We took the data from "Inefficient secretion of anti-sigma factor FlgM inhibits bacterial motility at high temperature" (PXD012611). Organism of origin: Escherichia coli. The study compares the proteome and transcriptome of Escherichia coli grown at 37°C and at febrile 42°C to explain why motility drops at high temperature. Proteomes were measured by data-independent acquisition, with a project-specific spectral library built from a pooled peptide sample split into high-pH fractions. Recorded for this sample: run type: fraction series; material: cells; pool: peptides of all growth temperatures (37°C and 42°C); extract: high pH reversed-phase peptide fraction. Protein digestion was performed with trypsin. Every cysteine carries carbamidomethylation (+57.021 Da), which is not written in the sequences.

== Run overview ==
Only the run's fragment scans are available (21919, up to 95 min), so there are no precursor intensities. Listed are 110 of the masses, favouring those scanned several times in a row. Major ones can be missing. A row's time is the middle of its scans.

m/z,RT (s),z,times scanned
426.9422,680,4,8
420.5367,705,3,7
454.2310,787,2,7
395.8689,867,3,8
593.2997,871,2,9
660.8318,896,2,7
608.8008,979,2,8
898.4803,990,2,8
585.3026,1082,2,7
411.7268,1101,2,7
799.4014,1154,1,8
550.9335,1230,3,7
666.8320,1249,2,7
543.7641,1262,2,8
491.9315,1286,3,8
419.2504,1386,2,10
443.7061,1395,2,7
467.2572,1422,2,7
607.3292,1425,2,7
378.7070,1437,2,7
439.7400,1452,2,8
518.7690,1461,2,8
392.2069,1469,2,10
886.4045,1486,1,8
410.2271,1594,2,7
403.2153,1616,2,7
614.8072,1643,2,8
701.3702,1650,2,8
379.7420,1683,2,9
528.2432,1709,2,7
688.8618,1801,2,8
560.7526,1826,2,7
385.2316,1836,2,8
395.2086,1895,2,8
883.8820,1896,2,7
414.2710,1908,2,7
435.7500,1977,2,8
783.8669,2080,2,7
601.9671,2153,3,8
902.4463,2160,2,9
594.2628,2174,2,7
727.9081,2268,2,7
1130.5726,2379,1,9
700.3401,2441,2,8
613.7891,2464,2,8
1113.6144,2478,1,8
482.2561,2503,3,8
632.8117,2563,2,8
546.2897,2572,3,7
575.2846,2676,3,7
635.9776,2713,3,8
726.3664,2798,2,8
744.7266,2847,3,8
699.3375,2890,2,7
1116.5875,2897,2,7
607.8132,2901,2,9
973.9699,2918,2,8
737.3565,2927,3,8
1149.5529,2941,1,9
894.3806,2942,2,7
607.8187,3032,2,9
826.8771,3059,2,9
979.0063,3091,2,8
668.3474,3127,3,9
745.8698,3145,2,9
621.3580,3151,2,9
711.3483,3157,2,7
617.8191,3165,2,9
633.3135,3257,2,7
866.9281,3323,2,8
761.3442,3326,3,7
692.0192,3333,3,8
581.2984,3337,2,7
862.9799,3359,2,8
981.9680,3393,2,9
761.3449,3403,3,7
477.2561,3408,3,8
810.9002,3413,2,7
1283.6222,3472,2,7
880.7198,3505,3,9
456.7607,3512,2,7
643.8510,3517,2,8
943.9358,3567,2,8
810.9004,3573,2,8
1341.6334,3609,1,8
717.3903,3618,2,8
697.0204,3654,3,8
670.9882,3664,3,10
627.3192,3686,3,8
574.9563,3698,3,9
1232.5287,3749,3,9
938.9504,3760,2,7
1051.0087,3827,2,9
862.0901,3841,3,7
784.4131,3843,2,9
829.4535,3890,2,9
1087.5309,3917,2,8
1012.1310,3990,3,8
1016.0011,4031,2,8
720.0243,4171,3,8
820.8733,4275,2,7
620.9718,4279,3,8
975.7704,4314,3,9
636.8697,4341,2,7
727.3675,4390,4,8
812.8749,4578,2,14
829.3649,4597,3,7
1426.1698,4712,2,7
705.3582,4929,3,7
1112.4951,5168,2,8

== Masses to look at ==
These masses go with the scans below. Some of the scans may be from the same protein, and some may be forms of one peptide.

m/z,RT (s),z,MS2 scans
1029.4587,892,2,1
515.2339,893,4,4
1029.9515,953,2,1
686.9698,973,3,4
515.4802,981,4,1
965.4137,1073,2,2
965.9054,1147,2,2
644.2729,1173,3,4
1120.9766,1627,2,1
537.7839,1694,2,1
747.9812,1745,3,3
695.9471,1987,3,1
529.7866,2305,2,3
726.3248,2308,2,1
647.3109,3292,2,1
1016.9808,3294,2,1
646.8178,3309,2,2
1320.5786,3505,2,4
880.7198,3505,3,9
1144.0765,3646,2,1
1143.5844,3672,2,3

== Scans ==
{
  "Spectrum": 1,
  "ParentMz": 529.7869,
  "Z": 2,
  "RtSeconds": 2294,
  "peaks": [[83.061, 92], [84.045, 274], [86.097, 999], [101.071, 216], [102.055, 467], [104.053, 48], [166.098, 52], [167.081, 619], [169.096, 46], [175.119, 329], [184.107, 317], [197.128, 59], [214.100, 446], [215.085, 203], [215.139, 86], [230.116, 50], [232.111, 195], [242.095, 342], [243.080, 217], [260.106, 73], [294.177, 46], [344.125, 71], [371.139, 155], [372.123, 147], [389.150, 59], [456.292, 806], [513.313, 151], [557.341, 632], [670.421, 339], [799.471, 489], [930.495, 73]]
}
Fragment assignments: 175.12 (y1+ +R) | 456.29 (y4+ +PAI) | 557.34 (y5+ +T) | 670.42 (y6+ +I) | 799.47 (y7+ +E) | 260.11 (b2+ +QM) | 389.15 (b3+ +E) | 242.10 (b2-H2O+) | 243.08 (b2-NH3+) | 371.14 (b3-H2O+) | 372.12 (b3-NH3+) | 101.07 (a1+) | 232.11 (a2+) | 169.10 (internal-PA) | 197.13 (internal-IT-H2O) | 215.14 (internal-IT) | 84.05 (imm E-H2O) | 86.10 (imm L/I) | 102.06 (imm E) | 104.05 (imm M)
Suggested sequence: QMEITPAIR, 99%
Source protein: Ribosome-associated factor Y (yfiA, P0AD51)

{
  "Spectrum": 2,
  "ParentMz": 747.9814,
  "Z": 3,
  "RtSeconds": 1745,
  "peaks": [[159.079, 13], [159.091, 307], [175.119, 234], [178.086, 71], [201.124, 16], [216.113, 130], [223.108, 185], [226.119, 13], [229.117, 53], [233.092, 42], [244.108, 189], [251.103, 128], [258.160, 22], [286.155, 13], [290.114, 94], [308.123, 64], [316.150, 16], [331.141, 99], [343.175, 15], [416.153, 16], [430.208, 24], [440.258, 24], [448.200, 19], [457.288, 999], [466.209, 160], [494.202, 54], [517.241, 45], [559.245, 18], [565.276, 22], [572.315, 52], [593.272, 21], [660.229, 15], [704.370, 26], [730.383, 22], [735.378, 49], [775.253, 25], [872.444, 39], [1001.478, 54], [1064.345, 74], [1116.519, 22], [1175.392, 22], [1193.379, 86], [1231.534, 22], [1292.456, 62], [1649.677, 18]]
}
Fragment assignments: 175.12 (y1+ +R) | 457.29 (y4+ +PGK) | 572.32 (y5+ +D) | 735.38 (y6+ +Y) | 872.44 (y7+ +H) | 1001.48 (y8+ +E) | 1231.53 (y10+ +N[Deamidated]D) | 1649.68 (y14+) | 251.10 (b2+ +YS) | 308.12 (b3+ +G) | 494.20 (b4+ +W) | 593.27 (b5+ +V) | 440.26 (y4-NH3+) | 233.09 (b2-H2O+) | 290.11 (b3-H2O+) | 223.11 (a2+) | 466.21 (a4+) | 565.28 (a5+) | 201.12 (internal-VE-CO) | 216.11 (internal-GW-CO) | 229.12 (internal-VE) | 244.11 (internal-GW) | 258.16 (internal-WV-CO) | 286.16 (internal-WV) | 316.15 (internal-VES) | 331.14 (internal-SGW) | 343.18 (internal-GWV) | 416.15 (internal-HYD) | 430.21 (internal-SGWV) | 159.09 (imm W)
Suggested sequence: YSGWVESSDN[Deamidated]DEHYDPGKR, 40% or something else, 60%
Source protein: Protease 7 (ompT, P09169), if the peptide is right

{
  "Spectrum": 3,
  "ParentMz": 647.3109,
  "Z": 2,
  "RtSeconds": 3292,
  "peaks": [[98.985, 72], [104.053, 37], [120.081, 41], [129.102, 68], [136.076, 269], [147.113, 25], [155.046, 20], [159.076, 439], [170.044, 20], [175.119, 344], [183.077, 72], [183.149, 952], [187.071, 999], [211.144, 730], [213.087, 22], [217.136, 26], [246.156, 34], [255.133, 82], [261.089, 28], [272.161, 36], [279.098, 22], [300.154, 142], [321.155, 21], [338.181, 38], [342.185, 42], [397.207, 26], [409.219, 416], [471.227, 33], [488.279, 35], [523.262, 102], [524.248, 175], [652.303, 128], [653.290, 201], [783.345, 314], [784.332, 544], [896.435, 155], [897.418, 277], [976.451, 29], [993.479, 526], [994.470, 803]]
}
Fragment assignments: 175.12 (y1+ +R) | 338.18 (y2+ +Y) | 409.22 (y3+ +A) | 524.25 (y4+ +N[Deamidated]) | 653.29 (y5+ +E) | 784.33 (y6+ +M) | 897.42 (y7+ +L) | 994.47 (y8+ +P) | 187.07 (b2+ +DA) | 300.15 (b3+ +L) | 397.21 (b4+ +P) | 321.16 (y2-NH3+) | 976.45 (y8-H2O+) | 159.08 (a2+) | 272.16 (a3+) | 183.15 (internal-LP-CO) | 211.14 (internal-LP) | 261.09 (internal-ME) | 342.19 (internal-PLM) | 471.23 (internal-PLME) | 104.05 (imm M) | 136.08 (imm Y)
Suggested sequence: DALPLMEN[Deamidated]AYR, 98%
Source protein: Outer membrane protein assembly factor BamD (bamD, P0AC04)

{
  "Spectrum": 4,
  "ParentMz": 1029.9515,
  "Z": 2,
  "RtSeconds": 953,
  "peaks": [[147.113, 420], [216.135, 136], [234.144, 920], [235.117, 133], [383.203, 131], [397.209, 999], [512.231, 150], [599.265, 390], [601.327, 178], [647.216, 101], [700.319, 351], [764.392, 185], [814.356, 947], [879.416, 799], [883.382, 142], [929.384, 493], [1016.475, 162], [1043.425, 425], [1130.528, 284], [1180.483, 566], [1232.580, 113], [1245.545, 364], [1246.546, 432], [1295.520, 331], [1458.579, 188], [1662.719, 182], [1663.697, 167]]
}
Fragment assignments: 147.11 (y1+ +K) | 234.14 (y2+ +S) | 397.21 (y3+ +Y) | 512.23 (y4+ +D) | 599.27 (y5+ +S) | 700.32 (y6+ +T) | 814.36 (y7+ +N) | 929.38 (y8+ +D) | 1043.43 (y9+ +N) | 1180.48 (y10+ +H) | 1295.52 (y11+ +D) | 1458.58 (y12+ +Y) | 601.33 (b6+) | 764.39 (b7+ +Y) | 879.42 (b8+ +D) | 1016.48 (b9+ +H) | 1130.53 (b10+ +N) | 1245.55 (b11+ +D) | 216.14 (y2-H2O+) | 383.20 (b4-H2O+) | 1246.55 (b11+ iso1)
Suggested sequence: KGNTSLYDHNDNTSDYSK, 99%
Source protein: Protease 7 (ompT, P09169) (or a close relative)

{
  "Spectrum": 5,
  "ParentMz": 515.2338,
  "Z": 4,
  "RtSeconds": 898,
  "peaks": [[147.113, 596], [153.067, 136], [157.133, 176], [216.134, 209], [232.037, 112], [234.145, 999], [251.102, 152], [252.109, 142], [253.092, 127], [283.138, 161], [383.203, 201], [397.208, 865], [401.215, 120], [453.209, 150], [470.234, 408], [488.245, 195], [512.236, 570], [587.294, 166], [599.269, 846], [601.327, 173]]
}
Fragment assignments: 147.11 (y1+ +K) | 234.15 (y2+ +S) | 397.21 (y3+ +Y) | 512.24 (y4+ +D) | 599.27 (y5+ +S) | 401.22 (b4+) | 488.25 (b5+ +S) | 601.33 (b6+ +L) | 216.13 (y2-H2O+) | 283.14 (b3-NH3+) | 383.20 (b4-H2O+) | 470.23 (b5-H2O+) | 251.10 (internal-YS) | 252.11 (internal-HN) | 253.09 (internal-DH)
Suggested sequence: KGNTSLYDHNNNTSDYSK, 90%
Source protein: Protease 7 (ompT, P09169)

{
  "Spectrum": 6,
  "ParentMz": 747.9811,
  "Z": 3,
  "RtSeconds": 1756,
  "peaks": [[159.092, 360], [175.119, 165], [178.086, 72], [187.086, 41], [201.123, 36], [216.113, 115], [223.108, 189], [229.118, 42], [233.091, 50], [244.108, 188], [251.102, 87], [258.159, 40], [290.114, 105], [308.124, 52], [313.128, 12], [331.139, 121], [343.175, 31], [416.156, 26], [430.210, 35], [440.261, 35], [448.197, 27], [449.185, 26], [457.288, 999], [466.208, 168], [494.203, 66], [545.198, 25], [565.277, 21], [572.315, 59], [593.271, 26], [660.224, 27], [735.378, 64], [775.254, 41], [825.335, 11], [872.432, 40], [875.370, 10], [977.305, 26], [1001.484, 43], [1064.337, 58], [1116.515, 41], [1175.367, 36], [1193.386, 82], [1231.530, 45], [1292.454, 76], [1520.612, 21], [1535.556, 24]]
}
Fragment assignments: 175.12 (y1+ +R) | 457.29 (y4+ +PGK) | 572.32 (y5+ +D) | 735.38 (y6+ +Y) | 872.43 (y7+ +H) | 1001.48 (y8+ +E) | 1116.52 (y9+ +D) | 1231.53 (y10+ +N[Deamidated]) | 1520.61 (y13+ +SSD) | 825.34 (y14++ +E) | 251.10 (b2+ +YS) | 308.12 (b3+ +G) | 494.20 (b4+ +W) | 593.27 (b5+ +V) | 440.26 (y4-NH3+) | 233.09 (b2-H2O+) | 290.11 (b3-H2O+) | 223.11 (a2+) | 466.21 (a4+) | 565.28 (a5+) | 201.12 (internal-VE-CO) | 216.11 (internal-GW-CO) | 229.12 (internal-VE) | 244.11 (internal-GW) | 313.13 (internal-SGW-H2O) | 331.14 (internal-SGW) | 343.18 (internal-GWV) | 416.16 (internal-HYD) | 430.21 (internal-SGWV) | 545.20 (internal-DEHY) | 159.09 (imm W)
Suggested sequence: YSGWVESSDN[Deamidated]DEHYDPGKR, 98%
Source protein: Protease 7 (ompT, P09169)

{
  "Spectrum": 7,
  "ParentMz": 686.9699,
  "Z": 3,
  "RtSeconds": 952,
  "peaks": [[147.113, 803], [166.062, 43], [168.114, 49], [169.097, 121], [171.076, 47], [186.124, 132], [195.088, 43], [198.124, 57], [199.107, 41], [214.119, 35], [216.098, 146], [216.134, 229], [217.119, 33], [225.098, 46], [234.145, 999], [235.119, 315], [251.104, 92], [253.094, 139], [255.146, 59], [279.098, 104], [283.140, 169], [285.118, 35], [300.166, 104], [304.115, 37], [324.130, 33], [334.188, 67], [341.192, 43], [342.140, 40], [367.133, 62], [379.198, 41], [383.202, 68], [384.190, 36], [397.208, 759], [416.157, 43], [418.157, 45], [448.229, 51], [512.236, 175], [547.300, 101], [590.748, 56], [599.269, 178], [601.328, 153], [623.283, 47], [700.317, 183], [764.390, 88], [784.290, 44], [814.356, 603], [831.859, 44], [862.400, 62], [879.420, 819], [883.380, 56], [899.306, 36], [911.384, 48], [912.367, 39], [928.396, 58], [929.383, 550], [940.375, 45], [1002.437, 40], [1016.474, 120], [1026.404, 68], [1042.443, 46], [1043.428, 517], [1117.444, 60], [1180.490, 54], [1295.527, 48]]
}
Same neutral mass as scan 4, in a different charge state and at about the same time. Recurring here: that scan's y4+, y5+, y6+, y7+, y8+, y9+, y10+ and y11+.
Fragment assignments: 147.11 (y1+ +K) | 234.15 (y2+ +S) | 397.21 (y3+ +Y) | 199.11 (y3++) | 512.24 (y4+ +D) | 599.27 (y5+ +S) | 700.32 (y6+ +T) | 814.36 (y7+ +N) | 929.38 (y8+ +D) | 1043.43 (y9+ +N) | 1180.49 (y10+ +H) | 590.75 (y10++) | 1295.53 (y11+ +D) | 186.12 (b2+ +KG) | 300.17 (b3+ +N) | 601.33 (b6+ +TSL) | 764.39 (b7+ +Y) | 879.42 (b8+ +D) | 1016.47 (b9+ +H) | 623.28 (b11++ +ND) | 831.86 (b15++) | 216.13 (y2-H2O+) | 217.12 (y2-NH3+) | 379.20 (y3-H2O+) | 911.38 (y8-H2O+) | 912.37 (y8-NH3+) | 1026.40 (y9-NH3+) | 928.40 (y16-H2O++) | 168.11 (b2-H2O+) | 169.10 (b2-NH3+) | 283.14 (b3-NH3+) | 383.20 (b4-H2O+) | 384.19 (b4-NH3+) | 862.40 (b8-NH3+) | 216.10 (internal-NT) | 225.10 (internal-DH-CO) | 251.10 (internal-YS) | 253.09 (internal-DH) | 279.10 (internal-YD) | 304.12 (internal-TSD) | 367.13 (internal-DHN) | 416.16 (internal-YDH) | 418.16 (internal-DNTS)
Suggested sequence: KGNTSLYDHNDNTSDYSK, 99%
Source protein: Protease 7 (ompT, P09169) (or a close relative)

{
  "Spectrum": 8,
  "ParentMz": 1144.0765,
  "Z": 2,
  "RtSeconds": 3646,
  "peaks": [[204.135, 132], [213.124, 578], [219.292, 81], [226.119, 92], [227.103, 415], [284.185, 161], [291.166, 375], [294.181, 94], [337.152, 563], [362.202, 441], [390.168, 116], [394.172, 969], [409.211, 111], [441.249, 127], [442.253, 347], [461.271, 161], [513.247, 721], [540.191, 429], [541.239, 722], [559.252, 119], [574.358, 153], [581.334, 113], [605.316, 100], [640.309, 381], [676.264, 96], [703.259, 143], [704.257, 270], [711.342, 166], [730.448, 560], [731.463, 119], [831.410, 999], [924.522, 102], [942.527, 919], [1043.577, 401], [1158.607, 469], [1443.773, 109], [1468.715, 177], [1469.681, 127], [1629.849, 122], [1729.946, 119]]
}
Fragment assignments: 204.14 (y2+ +GK) | 291.17 (y3+ +S) | 362.20 (y4+ +A) | 461.27 (y5+ +V) | 574.36 (y6+ +L) | 730.45 (y8+ +GV) | 942.53 (y10+ +PN[Deamidated]) | 1043.58 (y11+ +T) | 1158.61 (y12+ +N[Deamidated]) | 1443.77 (y15+ +ATI) | 1629.85 (y17+ +AD) | 227.10 (b2+ +EP) | 559.25 (b5+ +QGF) | 924.52 (y10-H2O+) | 337.15 (b3-H2O+) | 394.17 (b4-H2O+) | 541.24 (b5-H2O+) | 640.31 (b6-H2O+) | 711.34 (b7-H2O+) | 226.12 (internal-PQ) | 581.33 (internal-PN[Deamidated]GVLV)
Suggested sequence: EPQGFVADATIN[Deamidated]TPN[Deamidated]GVLVASGK, 99%
Source protein: Ribosome-associated factor Y (yfiA, P0AD51)

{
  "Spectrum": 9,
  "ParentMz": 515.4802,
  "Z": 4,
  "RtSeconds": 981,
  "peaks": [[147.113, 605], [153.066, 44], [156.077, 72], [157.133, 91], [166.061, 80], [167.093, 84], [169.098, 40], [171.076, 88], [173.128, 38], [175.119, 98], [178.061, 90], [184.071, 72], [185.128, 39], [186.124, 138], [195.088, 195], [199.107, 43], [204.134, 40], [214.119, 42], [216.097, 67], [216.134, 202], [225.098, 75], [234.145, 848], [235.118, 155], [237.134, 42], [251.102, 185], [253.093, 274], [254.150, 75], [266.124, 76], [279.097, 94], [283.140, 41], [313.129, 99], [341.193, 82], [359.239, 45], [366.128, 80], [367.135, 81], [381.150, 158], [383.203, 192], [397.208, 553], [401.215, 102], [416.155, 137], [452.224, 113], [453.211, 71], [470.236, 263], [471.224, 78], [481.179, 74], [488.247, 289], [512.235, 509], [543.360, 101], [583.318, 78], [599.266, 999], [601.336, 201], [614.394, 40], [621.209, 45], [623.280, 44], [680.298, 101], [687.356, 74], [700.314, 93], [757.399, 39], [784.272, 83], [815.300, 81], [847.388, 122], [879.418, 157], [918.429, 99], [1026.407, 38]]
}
The same neutral mass as scan 4, in a different charge state and at about the same time. The peaks in common include scan 4's b6+, b8+, y1+, y2+, y3+, y4+, y5+ and y6+.
Fragment assignments: 147.11 (y1+ +K) | 234.15 (y2+ +S) | 397.21 (y3+ +Y) | 199.11 (y3++) | 512.24 (y4+ +D) | 599.27 (y5+ +S) | 700.31 (y6+ +T) | 186.12 (b2+ +KG) | 401.22 (b4+ +NT) | 488.25 (b5+ +S) | 601.34 (b6+ +L) | 879.42 (b8+ +YD) | 623.28 (b11++ +HND) | 680.30 (b12++ +N) | 216.13 (y2-H2O+) | 1026.41 (y9-NH3+) | 169.10 (b2-NH3+) | 283.14 (b3-NH3+) | 383.20 (b4-H2O+) | 470.24 (b5-H2O+) | 471.22 (b5-NH3+) | 583.32 (b6-H2O+) | 216.10 (internal-NT) | 225.10 (internal-DH-CO) | 251.10 (internal-YS) | 253.09 (internal-DH) | 279.10 (internal-YD) | 366.13 (internal-SDY) | 367.14 (internal-DHN) | 416.16 (internal-YDH) | 481.18 (internal-HNDN)
Suggested sequence: KGNTSLYDHNDNTSDYSK, 99%
Source protein: Protease 7 (ompT, P09169) (or a close relative)

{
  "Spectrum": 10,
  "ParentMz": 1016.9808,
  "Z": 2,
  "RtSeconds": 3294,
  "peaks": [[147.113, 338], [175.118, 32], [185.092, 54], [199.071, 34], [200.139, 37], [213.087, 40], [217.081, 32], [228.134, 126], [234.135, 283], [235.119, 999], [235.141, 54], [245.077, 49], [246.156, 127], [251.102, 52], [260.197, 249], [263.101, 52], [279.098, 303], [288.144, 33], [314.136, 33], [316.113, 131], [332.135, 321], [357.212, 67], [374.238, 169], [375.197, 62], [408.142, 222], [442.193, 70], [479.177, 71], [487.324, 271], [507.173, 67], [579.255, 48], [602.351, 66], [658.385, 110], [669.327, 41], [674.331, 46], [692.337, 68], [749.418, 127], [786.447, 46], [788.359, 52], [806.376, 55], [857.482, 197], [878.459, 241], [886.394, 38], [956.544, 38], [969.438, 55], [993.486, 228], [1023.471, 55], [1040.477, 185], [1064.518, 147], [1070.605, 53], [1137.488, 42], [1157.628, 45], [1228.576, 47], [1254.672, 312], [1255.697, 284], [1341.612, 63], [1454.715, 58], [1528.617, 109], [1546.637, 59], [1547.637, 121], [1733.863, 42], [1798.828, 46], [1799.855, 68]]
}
Fragment assignments: 147.11 (y1+ +K) | 260.20 (y2+ +I) | 374.24 (y3+ +N) | 487.32 (y4+ +L) | 602.35 (y5+ +D) | 749.42 (y6+ +F) | 878.46 (y7+ +E) | 993.49 (y8+ +N[Deamidated]) | 1064.52 (y9+ +A) | 1341.61 (y11+ +NY) | 1454.72 (y12+ +L) | 1798.83 (y15+ +DTQ) | 235.12 (b2+ +HP) | 579.26 (b5+ +DTQ) | 692.34 (b6+ +L) | 806.38 (b7+ +N) | 969.44 (b8+ +Y) | 1040.48 (b9+ +A) | 1546.64 (b13+) | 357.21 (y3-NH3+) | 332.14 (b3-H2O+) | 674.33 (b6-H2O+) | 788.36 (b7-H2O+) | 1137.49 (b10-H2O+) | 1528.62 (b13-H2O+) | 185.09 (internal-PD-CO) | 199.07 (internal-DT-H2O) | 200.14 (internal-LN-CO) | 213.09 (internal-PD) | 217.08 (internal-DT) | 228.13 (internal-LN) | 245.08 (internal-N[Deamidated]E) | 263.10 (internal-FD) | 314.14 (internal-PDT) | 316.11 (internal-AN[Deamidated]E) | 442.19 (internal-PDTQ) | 479.18 (internal-YAN[Deamidated]E) | 507.17 (internal-N[Deamidated]EFD)
Suggested sequence: HPDTQLNYAN[Deamidated]EFDLNIK, 99%
Source protein: Protease 7 (ompT, P09169)

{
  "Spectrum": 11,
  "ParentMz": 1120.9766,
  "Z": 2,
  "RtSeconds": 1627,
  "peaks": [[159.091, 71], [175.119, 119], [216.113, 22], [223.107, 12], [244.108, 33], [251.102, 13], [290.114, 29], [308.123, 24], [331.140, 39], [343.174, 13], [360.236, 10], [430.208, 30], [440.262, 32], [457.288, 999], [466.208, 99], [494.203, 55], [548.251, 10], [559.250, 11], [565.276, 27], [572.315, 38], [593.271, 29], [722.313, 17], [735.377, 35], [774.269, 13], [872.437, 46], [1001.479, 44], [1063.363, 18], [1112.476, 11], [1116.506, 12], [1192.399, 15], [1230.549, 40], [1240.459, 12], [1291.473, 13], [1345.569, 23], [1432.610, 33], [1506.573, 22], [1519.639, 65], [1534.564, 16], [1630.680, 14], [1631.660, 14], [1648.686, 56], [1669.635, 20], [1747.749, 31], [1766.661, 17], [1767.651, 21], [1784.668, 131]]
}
Compared with scan 6, the neutral mass is about 0.98 Da lighter. Recurring here: that scan's b5+, y1+, y4+, y5+, y6+, y7+, y8+ and y9+. Shifted by that mass: scan 6's y10+ to 1230.55, y13+ to 1519.64.
Fragment assignments: 175.12 (y1+ +R) | 360.24 (y3+ +GK) | 457.29 (y4+ +P) | 572.32 (y5+ +D) | 735.38 (y6+ +Y) | 872.44 (y7+ +H) | 1001.48 (y8+ +E) | 1116.51 (y9+ +D) | 1230.55 (y10+ +N) | 1345.57 (y11+ +D) | 1432.61 (y12+ +S) | 1519.64 (y13+ +S) | 1648.69 (y14+ +E) | 1747.75 (y15+ +V) | 251.10 (b2+ +YS) | 308.12 (b3+ +G) | 494.20 (b4+ +W) | 593.27 (b5+ +V) | 722.31 (b6+ +E) | 1506.57 (b13+) | 1669.64 (b14+ +Y) | 1784.67 (b15+ +D) | 440.26 (y4-NH3+) | 1630.68 (y14-H2O+) | 1631.66 (y14-NH3+) | 290.11 (b3-H2O+) | 1766.66 (b15-H2O+) | 1767.65 (b15-NH3+) | 223.11 (a2+) | 466.21 (a4+) | 565.28 (a5+) | 216.11 (internal-GW-CO) | 244.11 (internal-GW) | 331.14 (internal-SGW) | 343.17 (internal-GWV) | 430.21 (internal-SGWV) | 159.09 (imm W)
Suggested sequence: YSGWVESSDNDEHYDPGKR, 99%
Source protein: Protease 7 (ompT, P09169)

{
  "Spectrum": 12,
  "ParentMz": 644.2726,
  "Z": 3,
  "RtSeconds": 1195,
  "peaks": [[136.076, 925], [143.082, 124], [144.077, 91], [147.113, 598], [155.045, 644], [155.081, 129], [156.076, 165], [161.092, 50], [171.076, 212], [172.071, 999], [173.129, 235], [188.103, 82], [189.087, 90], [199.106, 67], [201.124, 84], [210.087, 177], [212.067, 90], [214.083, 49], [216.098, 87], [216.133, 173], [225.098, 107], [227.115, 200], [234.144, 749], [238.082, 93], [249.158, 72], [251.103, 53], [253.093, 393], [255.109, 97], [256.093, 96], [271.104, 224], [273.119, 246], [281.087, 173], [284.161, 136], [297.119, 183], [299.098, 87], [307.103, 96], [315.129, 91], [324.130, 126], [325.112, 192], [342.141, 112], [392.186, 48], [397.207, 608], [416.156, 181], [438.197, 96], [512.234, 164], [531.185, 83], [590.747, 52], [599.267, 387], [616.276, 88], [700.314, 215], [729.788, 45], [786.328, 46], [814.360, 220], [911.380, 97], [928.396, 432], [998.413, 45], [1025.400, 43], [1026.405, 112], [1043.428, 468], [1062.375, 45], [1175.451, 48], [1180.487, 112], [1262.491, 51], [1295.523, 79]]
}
Relative to scan 7, this peptide measures about 128.09 Da lighter. The peaks in common include that scan's y4+, y5+, y6+, y7+, y9+, y10+, y10++ and y11+. Shifted by that mass: scan 7's b3+ to 172.07 (b2+ here).
Fragment assignments: 147.11 (y1+ +K) | 234.14 (y2+ +S) | 397.21 (y3+ +Y) | 199.11 (y3++) | 512.23 (y4+ +D) | 599.27 (y5+ +S) | 700.31 (y6+ +T) | 814.36 (y7+ +N) | 1043.43 (y9+ +ND) | 1180.49 (y10+ +H) | 590.75 (y10++) | 1295.52 (y11+ +D) | 729.79 (y12++ +Y) | 786.33 (y13++ +L) | 172.07 (b2+ +GN) | 273.12 (b3+ +T) | 216.13 (y2-H2O+) | 911.38 (y8-H2O+) | 1026.41 (y9-NH3+) | 928.40 (y16-H2O++) | 155.05 (b2-NH3+) | 255.11 (b3-H2O+) | 256.09 (b3-NH3+) | 342.14 (b4-H2O+) | 144.08 (a2+) | 161.09 (internal-TS-CO) | 171.08 (internal-TS-H2O) | 173.13 (internal-SL-CO) | 188.10 (internal-NT-CO) | 189.09 (internal-TS) | 201.12 (internal-SL) | 216.10 (internal-NT) | 225.10 (internal-DH-CO) | 251.10 (internal-YS) | 253.09 (internal-DH) | 416.16 (internal-YDH) | 136.08 (imm Y)
Suggested sequence: GNTSLYDHNDNTSDYSK, 99%
Source protein: Protease 7 (ompT, P09169) (or a close relative)

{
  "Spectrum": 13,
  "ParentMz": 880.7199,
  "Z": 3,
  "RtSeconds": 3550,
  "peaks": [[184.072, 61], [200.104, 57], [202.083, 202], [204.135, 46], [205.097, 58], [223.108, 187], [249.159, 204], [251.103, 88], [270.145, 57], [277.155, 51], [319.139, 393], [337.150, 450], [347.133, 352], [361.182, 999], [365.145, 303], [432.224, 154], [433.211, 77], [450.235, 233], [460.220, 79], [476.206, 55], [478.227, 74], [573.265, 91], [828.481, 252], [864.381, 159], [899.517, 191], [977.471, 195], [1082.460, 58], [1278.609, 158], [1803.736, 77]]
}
Fragment assignments: 361.18 (y3+ +GER) | 476.21 (y4+ +N[Deamidated]) | 573.27 (y5+ +P) | 864.38 (y8+ +GSF) | 977.47 (y9+ +I) | 202.08 (b3+ +GGS) | 365.15 (b4+ +Y) | 478.23 (b5+ +I) | 184.07 (b3-H2O+) | 347.13 (b4-H2O+) | 460.22 (b5-H2O+) | 337.15 (a4+) | 450.24 (a5+) | 205.10 (internal-GF) | 223.11 (internal-SY-CO) | 249.16 (internal-YI-CO) | 251.10 (internal-SY) | 277.16 (internal-YI)
Suggested sequence: GGSYIYSSEEGFRDDIGSFPN[Deamidated]GER, 90%
Source protein: Protease 7 (ompT, P09169)

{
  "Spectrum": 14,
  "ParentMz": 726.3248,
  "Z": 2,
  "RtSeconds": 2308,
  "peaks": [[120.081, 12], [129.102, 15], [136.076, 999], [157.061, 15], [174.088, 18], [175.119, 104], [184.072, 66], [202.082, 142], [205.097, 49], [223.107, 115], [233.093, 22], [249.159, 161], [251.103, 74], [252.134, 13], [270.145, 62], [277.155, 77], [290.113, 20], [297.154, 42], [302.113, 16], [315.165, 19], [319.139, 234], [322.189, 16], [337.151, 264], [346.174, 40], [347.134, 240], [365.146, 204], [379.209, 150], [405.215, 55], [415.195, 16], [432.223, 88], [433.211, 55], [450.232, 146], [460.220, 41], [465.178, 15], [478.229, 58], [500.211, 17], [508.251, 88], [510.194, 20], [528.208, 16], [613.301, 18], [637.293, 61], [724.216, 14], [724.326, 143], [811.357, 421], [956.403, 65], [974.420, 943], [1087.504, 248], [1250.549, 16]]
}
Against scan 13, this peptide measures about 1188.50 Da lighter. The peaks in common include scan 13's b3+, b4+ and b5+.
Fragment assignments: 175.12 (y1+ +R) | 322.19 (y2+ +F) | 379.21 (y3+ +G) | 508.25 (y4+ +E) | 637.29 (y5+ +E) | 724.33 (y6+ +S) | 811.36 (y7+ +S) | 974.42 (y8+ +Y) | 1087.50 (y9+ +I) | 202.08 (b3+ +GGS) | 365.15 (b4+ +Y) | 478.23 (b5+ +I) | 956.40 (y8-H2O+) | 184.07 (b3-H2O+) | 347.13 (b4-H2O+) | 460.22 (b5-H2O+) | 174.09 (a3+) | 337.15 (a4+) | 450.23 (a5+) | 205.10 (internal-GF) | 223.11 (internal-SY-CO) | 233.09 (internal-SY-H2O) | 249.16 (internal-YI-CO) | 251.10 (internal-SY) | 277.16 (internal-YI) | 120.08 (imm F) | 136.08 (imm Y)
Suggested sequence: GGSYIYSSEEGFR, 99%
Source protein: Protease 7 (ompT, P09169)

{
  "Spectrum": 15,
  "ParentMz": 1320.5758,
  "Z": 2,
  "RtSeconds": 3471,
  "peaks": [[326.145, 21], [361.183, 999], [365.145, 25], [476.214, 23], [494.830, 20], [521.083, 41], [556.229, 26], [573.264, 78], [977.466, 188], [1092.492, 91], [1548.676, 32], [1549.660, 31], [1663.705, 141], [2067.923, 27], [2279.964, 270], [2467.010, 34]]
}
The same neutral mass as scan 13, in a different charge state. The peaks in common include scan 13's b4+, y3+, y4+, y5+ and y9+.
Fragment assignments: 361.18 (y3+ +GER) | 476.21 (y4+ +N[Deamidated]) | 573.26 (y5+ +P) | 977.47 (y9+) | 1092.49 (y10+ +D) | 365.15 (b4+) | 1548.68 (b14+) | 1663.71 (b15+ +D) | 2067.92 (b19+) | 2279.96 (b21+ +PN[Deamidated]) | 556.23 (y5-NH3+)
Suggested sequence: GGSYIYSSEEGFRDDIGSFPN[Deamidated]GER, 90%
Source protein: Protease 7 (ompT, P09169)

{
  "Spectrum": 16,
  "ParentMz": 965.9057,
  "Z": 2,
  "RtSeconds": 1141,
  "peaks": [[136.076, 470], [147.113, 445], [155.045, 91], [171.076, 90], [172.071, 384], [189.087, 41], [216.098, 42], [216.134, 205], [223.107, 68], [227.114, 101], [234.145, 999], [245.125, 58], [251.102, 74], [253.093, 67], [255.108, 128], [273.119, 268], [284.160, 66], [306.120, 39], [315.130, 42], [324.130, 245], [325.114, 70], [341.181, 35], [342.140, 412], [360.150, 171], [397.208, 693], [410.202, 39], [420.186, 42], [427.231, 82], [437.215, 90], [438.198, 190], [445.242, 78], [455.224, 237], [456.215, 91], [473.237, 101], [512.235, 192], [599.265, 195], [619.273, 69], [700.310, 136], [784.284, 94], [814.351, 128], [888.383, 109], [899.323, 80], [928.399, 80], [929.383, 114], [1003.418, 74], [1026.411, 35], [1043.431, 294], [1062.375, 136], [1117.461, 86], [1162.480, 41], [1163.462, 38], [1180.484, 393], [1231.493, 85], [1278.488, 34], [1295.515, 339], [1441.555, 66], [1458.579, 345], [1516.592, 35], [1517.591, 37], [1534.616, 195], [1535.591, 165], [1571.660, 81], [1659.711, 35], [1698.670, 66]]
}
The same neutral mass as scan 12, at another charge. Recurring here: that scan's y3+, y4+, y5+, y6+, y7+, y9+, y10+ and y11+.
Fragment assignments: 147.11 (y1+ +K) | 234.15 (y2+ +S) | 397.21 (y3+ +Y) | 512.24 (y4+ +D) | 599.27 (y5+ +S) | 700.31 (y6+ +T) | 814.35 (y7+ +N) | 929.38 (y8+ +D) | 1043.43 (y9+ +N) | 1180.48 (y10+ +H) | 1295.52 (y11+ +D) | 1458.58 (y12+ +Y) | 1571.66 (y13+ +L) | 172.07 (b2+ +GN) | 273.12 (b3+ +T) | 360.15 (b4+ +S) | 473.24 (b5+ +L) | 888.38 (b8+ +YDH) | 1117.46 (b10+ +ND) | 1231.49 (b11+ +N) | 1534.62 (b14+ +TSD) | 216.13 (y2-H2O+) | 1026.41 (y9-NH3+) | 1162.48 (y10-H2O+) | 1163.46 (y10-NH3+) | 1278.49 (y11-NH3+) | 1441.56 (y12-NH3+) | 928.40 (y16-H2O++) | 155.05 (b2-NH3+) | 255.11 (b3-H2O+) | 342.14 (b4-H2O+) | 455.22 (b5-H2O+) | 619.27 (b6-NH3+) | 1516.59 (b14-H2O+) | 1517.59 (b14-NH3+) | 245.13 (a3+) | 445.24 (a5+) | 171.08 (internal-TS-H2O) | 189.09 (internal-TS) | 216.10 (internal-NT) | 223.11 (internal-YS-CO) | 251.10 (internal-YS) | 253.09 (internal-DH) | 136.08 (imm Y)
Suggested sequence: GNTSLYDHNDNTSDYSK, 99%
Source protein: Protease 7 (ompT, P09169) (or a close relative)

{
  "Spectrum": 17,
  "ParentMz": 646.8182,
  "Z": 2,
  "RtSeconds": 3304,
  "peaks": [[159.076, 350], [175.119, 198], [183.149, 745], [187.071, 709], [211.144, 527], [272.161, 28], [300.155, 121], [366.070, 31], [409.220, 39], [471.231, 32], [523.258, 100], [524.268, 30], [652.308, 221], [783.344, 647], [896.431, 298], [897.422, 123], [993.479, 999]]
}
Relative to scan 3, this peptide measures about 0.99 Da lighter. Recurring here: that scan's b2+, b3+, y1+ and y3+. Shifted by that mass: that scan's y4+ to 523.26, y5+ to 652.31, y6+ to 783.34, y7+ to 896.43, y8+ to 993.48.
Fragment assignments: 175.12 (y1+ +R) | 409.22 (y3+ +AY) | 523.26 (y4+ +N) | 652.31 (y5+ +E) | 783.34 (y6+ +M) | 896.43 (y7+ +L) | 993.48 (y8+ +P) | 187.07 (b2+ +DA) | 300.16 (b3+ +L) | 159.08 (a2+) | 272.16 (a3+) | 183.15 (internal-LP-CO) | 211.14 (internal-LP)
Suggested sequence: DALPLMENAYR, 99%
Source protein: Outer membrane protein assembly factor BamD (bamD, P0AC04)

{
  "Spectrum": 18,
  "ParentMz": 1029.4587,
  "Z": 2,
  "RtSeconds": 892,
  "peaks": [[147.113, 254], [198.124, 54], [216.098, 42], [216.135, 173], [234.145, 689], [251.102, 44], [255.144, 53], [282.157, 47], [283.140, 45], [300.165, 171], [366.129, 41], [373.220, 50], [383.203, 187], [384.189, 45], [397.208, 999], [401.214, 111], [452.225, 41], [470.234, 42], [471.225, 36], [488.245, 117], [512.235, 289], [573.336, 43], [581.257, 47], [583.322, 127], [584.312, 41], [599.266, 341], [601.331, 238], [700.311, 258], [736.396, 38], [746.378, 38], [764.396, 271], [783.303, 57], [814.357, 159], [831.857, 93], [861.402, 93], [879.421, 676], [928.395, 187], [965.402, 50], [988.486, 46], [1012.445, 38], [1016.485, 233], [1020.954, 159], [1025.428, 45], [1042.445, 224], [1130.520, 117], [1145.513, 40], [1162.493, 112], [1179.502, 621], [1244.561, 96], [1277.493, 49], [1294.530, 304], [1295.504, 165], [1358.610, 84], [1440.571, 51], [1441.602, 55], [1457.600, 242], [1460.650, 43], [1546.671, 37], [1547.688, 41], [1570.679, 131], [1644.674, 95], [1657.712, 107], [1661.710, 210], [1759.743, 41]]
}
The same neutral mass as scan 5, in a different charge state and at about the same time. Recurring here: scan 5's b4+, b5+, b6+, y1+, y2+, y3+, y4+ and y5+.
Fragment assignments: 147.11 (y1+ +K) | 234.15 (y2+ +S) | 397.21 (y3+ +Y) | 512.24 (y4+ +D) | 599.27 (y5+ +S) | 700.31 (y6+ +T) | 814.36 (y7+ +N) | 928.40 (y8+ +N) | 1042.45 (y9+ +N) | 1179.50 (y10+ +H) | 1294.53 (y11+ +D) | 1457.60 (y12+ +Y) | 1570.68 (y13+ +L) | 1657.71 (y14+ +S) | 965.40 (y17++ +GNT) | 300.17 (b3+ +KGN) | 401.21 (b4+ +T) | 488.25 (b5+ +S) | 601.33 (b6+ +L) | 764.40 (b7+ +Y) | 879.42 (b8+ +D) | 1016.49 (b9+ +H) | 1130.52 (b10+ +N) | 1244.56 (b11+ +N) | 1358.61 (b12+ +N) | 1546.67 (b14+ +TS) | 1661.71 (b15+ +D) | 216.14 (y2-H2O+) | 581.26 (y5-H2O+) | 1025.43 (y9-NH3+) | 1277.49 (y11-NH3+) | 1440.57 (y12-NH3+) | 282.16 (b3-H2O+) | 283.14 (b3-NH3+) | 383.20 (b4-H2O+) | 384.19 (b4-NH3+) | 470.23 (b5-H2O+) | 471.23 (b5-NH3+) | 583.32 (b6-H2O+) | 584.31 (b6-NH3+) | 746.38 (b7-H2O+) | 861.40 (b8-H2O+) | 1644.67 (b15-NH3+) | 373.22 (a4+) | 573.34 (a6+) | 736.40 (a7+) | 988.49 (a9+) | 1020.95 (prec-NH3++) | 216.10 (internal-NT) | 251.10 (internal-YS) | 366.13 (internal-SDY)
Suggested sequence: KGNTSLYDHNNNTSDYSK, 99%
Source protein: Protease 7 (ompT, P09169)

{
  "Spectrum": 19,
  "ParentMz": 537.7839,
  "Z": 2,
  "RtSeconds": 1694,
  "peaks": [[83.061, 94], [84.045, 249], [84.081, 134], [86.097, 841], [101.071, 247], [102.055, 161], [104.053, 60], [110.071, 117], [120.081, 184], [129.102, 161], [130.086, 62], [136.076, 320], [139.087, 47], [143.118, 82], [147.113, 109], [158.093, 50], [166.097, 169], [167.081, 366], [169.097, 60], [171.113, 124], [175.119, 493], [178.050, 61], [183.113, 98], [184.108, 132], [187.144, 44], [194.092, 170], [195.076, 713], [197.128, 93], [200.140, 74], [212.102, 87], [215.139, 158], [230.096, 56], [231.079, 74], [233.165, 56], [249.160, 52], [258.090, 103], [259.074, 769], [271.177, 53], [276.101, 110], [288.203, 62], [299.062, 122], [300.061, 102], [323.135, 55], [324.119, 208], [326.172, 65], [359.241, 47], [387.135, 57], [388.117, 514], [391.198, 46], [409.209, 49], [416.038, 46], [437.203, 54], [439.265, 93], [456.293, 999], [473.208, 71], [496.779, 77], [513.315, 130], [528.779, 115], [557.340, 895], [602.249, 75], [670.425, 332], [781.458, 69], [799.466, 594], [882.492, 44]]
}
Against scan 1, this peptide measures about 15.99 Da heavier. The peaks in common include scan 1's y1+, y4+, y5+, y6+ and y7+. Shifted by that mass: scan 1's b2+ to 276.10.
Fragment assignments: 175.12 (y1+ +R) | 288.20 (y2+ +I) | 359.24 (y3+ +A) | 456.29 (y4+ +P) | 557.34 (y5+ +T) | 670.43 (y6+ +I) | 799.47 (y7+ +E) | 276.10 (b2+ +QM[Oxidation]) | 158.09 (y1-NH3+) | 271.18 (y2-NH3+) | 439.27 (y4-NH3+) | 781.46 (y7-H2O+) | 212.10 (b2-CH4SO+) | 258.09 (b2-H2O+) | 259.07 (b2-NH3+) | 387.14 (b3-H2O+) | 388.12 (b3-NH3+) | 602.25 (b5-NH3+) | 101.07 (a1+) | 528.78 (prec-H2O++) | 169.10 (internal-PA) | 187.14 (internal-IT-CO) | 197.13 (internal-IT-H2O) | 215.14 (internal-IT) | 84.05 (imm E-H2O) | 86.10 (imm L/I) | 102.06 (imm E) | 104.05 (imm M)
Suggested sequence: QM[Oxidation]EITPAIR, 99%
Source protein: Ribosome-associated factor Y (yfiA, P0AD51)

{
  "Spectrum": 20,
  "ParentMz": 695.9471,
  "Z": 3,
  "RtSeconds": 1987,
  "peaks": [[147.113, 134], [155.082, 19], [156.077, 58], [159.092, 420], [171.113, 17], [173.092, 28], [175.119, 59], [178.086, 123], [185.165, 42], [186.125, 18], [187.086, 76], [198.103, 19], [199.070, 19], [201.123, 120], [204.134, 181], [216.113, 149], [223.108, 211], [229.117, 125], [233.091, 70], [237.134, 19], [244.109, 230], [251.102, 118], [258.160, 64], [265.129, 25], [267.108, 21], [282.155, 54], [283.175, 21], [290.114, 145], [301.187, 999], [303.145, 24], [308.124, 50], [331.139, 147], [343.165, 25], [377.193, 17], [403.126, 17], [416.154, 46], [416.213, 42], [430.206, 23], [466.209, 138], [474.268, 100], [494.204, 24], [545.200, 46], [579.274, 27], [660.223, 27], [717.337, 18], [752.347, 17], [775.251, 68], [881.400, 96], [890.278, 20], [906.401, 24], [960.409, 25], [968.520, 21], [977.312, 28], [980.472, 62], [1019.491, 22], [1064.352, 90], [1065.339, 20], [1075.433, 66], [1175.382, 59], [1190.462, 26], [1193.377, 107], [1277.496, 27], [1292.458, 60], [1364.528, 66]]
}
Against scan 6, this peptide measures about 156.10 Da lighter. Recurring here: scan 6's b2+, b3+ and b4+. Moved by the same mass: that scan's y4+ to 301.19 (y3+ here), y5+ to 416.21 (y4+ here), y6+ to 579.27 (y5+ here), y9+ to 960.41 (y8+ here), y10+ to 1075.43 (y9+ here).
Fragment assignments: 147.11 (y1+ +K) | 204.13 (y2+ +G) | 301.19 (y3+ +P) | 416.21 (y4+ +D) | 579.27 (y5+ +Y) | 960.41 (y8+ +DEH) | 1075.43 (y9+ +N[Deamidated]) | 1190.46 (y10+ +D) | 1277.50 (y11+ +S) | 1364.53 (y12+ +S) | 251.10 (b2+ +YS) | 308.12 (b3+ +G) | 494.20 (b4+ +W) | 186.13 (y2-H2O+) | 283.18 (y3-H2O+) | 233.09 (b2-H2O+) | 290.11 (b3-H2O+) | 223.11 (a2+) | 466.21 (a4+) | 155.08 (internal-PG) | 201.12 (internal-VE-CO) | 216.11 (internal-GW-CO) | 229.12 (internal-VE) | 244.11 (internal-GW) | 267.11 (internal-EH) | 331.14 (internal-SGW) | 416.15 (internal-HYD) | 430.21 (internal-SGWV) | 545.20 (internal-DEHY) | 159.09 (imm W)
Suggested sequence: YSGWVESSDN[Deamidated]DEHYDPGK, 98%
Source protein: Protease 7 (ompT, P09169)

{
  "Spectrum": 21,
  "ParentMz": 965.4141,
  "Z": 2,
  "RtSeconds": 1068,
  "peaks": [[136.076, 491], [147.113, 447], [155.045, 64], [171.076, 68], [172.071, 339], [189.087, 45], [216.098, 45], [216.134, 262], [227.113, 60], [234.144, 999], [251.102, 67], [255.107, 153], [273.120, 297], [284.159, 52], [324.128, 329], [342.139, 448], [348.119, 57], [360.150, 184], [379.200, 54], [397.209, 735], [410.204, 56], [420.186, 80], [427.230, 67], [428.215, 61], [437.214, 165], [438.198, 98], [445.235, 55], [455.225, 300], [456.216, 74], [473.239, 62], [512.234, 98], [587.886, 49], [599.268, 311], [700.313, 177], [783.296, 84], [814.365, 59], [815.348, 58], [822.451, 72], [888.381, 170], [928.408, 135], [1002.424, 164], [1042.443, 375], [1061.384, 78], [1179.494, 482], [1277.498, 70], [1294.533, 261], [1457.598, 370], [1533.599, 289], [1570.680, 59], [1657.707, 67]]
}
Against scan 18, this peptide measures about 128.09 Da lighter. Shared peaks include scan 18's y7+, y8+, y9+, y10+, y11+, y12+, y13+ and y14+. Moved by the same mass: scan 18's b3+ to 172.07 (b2+ here), b4+ to 273.12 (b3+ here), b5+ to 360.15 (b4+ here), b6+ to 473.24 (b5+ here), b9+ to 888.38 (b8+ here).
Fragment assignments: 147.11 (y1+ +K) | 234.14 (y2+ +S) | 397.21 (y3+ +Y) | 512.23 (y4+ +D) | 599.27 (y5+ +S) | 700.31 (y6+ +T) | 814.37 (y7+ +N) | 928.41 (y8+ +N) | 1042.44 (y9+ +N) | 1179.49 (y10+ +H) | 1294.53 (y11+ +D) | 1457.60 (y12+ +Y) | 1570.68 (y13+ +L) | 1657.71 (y14+ +S) | 172.07 (b2+ +GN) | 273.12 (b3+ +T) | 360.15 (b4+ +S) | 473.24 (b5+ +L) | 888.38 (b8+ +YDH) | 1002.42 (b9+ +N) | 1533.60 (b14+) | 216.13 (y2-H2O+) | 379.20 (y3-H2O+) | 1277.50 (y11-NH3+) | 155.05 (b2-NH3+) | 255.11 (b3-H2O+) | 342.14 (b4-H2O+) | 455.23 (b5-H2O+) | 456.22 (b5-NH3+) | 171.08 (internal-TS-H2O) | 189.09 (internal-TS) | 216.10 (internal-NT) | 251.10 (internal-YS) | 136.08 (imm Y)
Suggested sequence: GNTSLYDHNNNTSDYSK, 99%
Source protein: Protease 7 (ompT, P09169)

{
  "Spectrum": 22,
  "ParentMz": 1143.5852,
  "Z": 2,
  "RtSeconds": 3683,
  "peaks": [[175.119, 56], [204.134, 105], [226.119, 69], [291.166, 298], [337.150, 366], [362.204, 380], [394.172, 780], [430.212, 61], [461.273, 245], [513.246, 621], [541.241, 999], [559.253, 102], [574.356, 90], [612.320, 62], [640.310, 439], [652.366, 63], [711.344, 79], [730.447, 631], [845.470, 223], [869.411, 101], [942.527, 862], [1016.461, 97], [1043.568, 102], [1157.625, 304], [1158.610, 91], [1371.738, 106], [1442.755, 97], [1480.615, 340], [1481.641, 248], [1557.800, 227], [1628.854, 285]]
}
Compared with scan 8, the neutral mass is about 0.98 Da lighter. Shared peaks include scan 8's y2+, y3+, y4+, y5+, y6+, y8+, y10+ and y11+. Shifted by that mass: that scan's y12+ to 1157.63, y17+ to 1628.85.
Fragment assignments: 204.13 (y2+ +GK) | 291.17 (y3+ +S) | 362.20 (y4+ +A) | 461.27 (y5+ +V) | 574.36 (y6+ +L) | 730.45 (y8+ +GV) | 845.47 (y9+ +N[Deamidated]) | 942.53 (y10+ +P) | 1043.57 (y11+ +T) | 1157.63 (y12+ +N) | 1371.74 (y14+ +TI) | 1557.80 (y16+ +DA) | 1628.85 (y17+ +A) | 559.25 (b5+) | 1016.46 (b10+) | 337.15 (b3-H2O+) | 394.17 (b4-H2O+) | 541.24 (b5-H2O+) | 640.31 (b6-H2O+) | 711.34 (b7-H2O+) | 226.12 (internal-PQ)
Suggested sequence: EPQGFVADATINTPN[Deamidated]GVLVASGK, 99%
Source protein: Ribosome-associated factor Y (yfiA, P0AD51)

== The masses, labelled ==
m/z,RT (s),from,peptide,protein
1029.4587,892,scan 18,KGNTSLYDHNNNTSDYSK,ompT
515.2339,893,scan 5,KGNTSLYDHNNNTSDYSK,ompT
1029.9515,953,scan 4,KGNTSLYDHNDNTSDYSK,ompT (or a close relative)
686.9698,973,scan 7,KGNTSLYDHNDNTSDYSK,ompT (or a close relative)
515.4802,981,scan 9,KGNTSLYDHNDNTSDYSK,ompT (or a close relative)
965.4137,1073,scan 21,GNTSLYDHNNNTSDYSK,ompT
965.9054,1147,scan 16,GNTSLYDHNDNTSDYSK,ompT (or a close relative)
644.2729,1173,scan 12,GNTSLYDHNDNTSDYSK,ompT (or a close relative)
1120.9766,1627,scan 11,YSGWVESSDNDEHYDPGKR,ompT
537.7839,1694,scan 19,QM[Oxidation]EITPAIR,yfiA
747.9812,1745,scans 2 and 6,YSGWVESSDN[Deamidated]DEHYDPGKR,ompT
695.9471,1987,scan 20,YSGWVESSDN[Deamidated]DEHYDPGK,ompT
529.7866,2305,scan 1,QMEITPAIR,yfiA
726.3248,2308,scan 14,GGSYIYSSEEGFR,ompT
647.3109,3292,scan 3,DALPLMEN[Deamidated]AYR,bamD
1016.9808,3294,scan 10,HPDTQLNYAN[Deamidated]EFDLNIK,ompT
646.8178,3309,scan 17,DALPLMENAYR,bamD
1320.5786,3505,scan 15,GGSYIYSSEEGFRDDIGSFPN[Deamidated]GER,ompT
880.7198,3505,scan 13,GGSYIYSSEEGFRDDIGSFPN[Deamidated]GER,ompT
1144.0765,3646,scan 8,EPQGFVADATIN[Deamidated]TPN[Deamidated]GVLVASGK,yfiA
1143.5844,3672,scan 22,EPQGFVADATINTPN[Deamidated]GVLVASGK,yfiA

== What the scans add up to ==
- Scans 1, 8, 19 and 22: 2 peptides of Ribosome-associated factor Y (yfiA, P0AD51). These scans cover residues 9-17 and 44-66 of its 113 residues.
- Scans 4, 5, 6, 7, 9, 10, 11, 12, 13, 14, 15, 16, 18, 20 and 21: 9 peptides of Protease 7 (ompT, P09169). These scans cover residues 121-137, 165-188, 220-238 and 280-297 of its 317 residues. 2 of the peptides could also come from a close relative. Scan 2 may belong here too.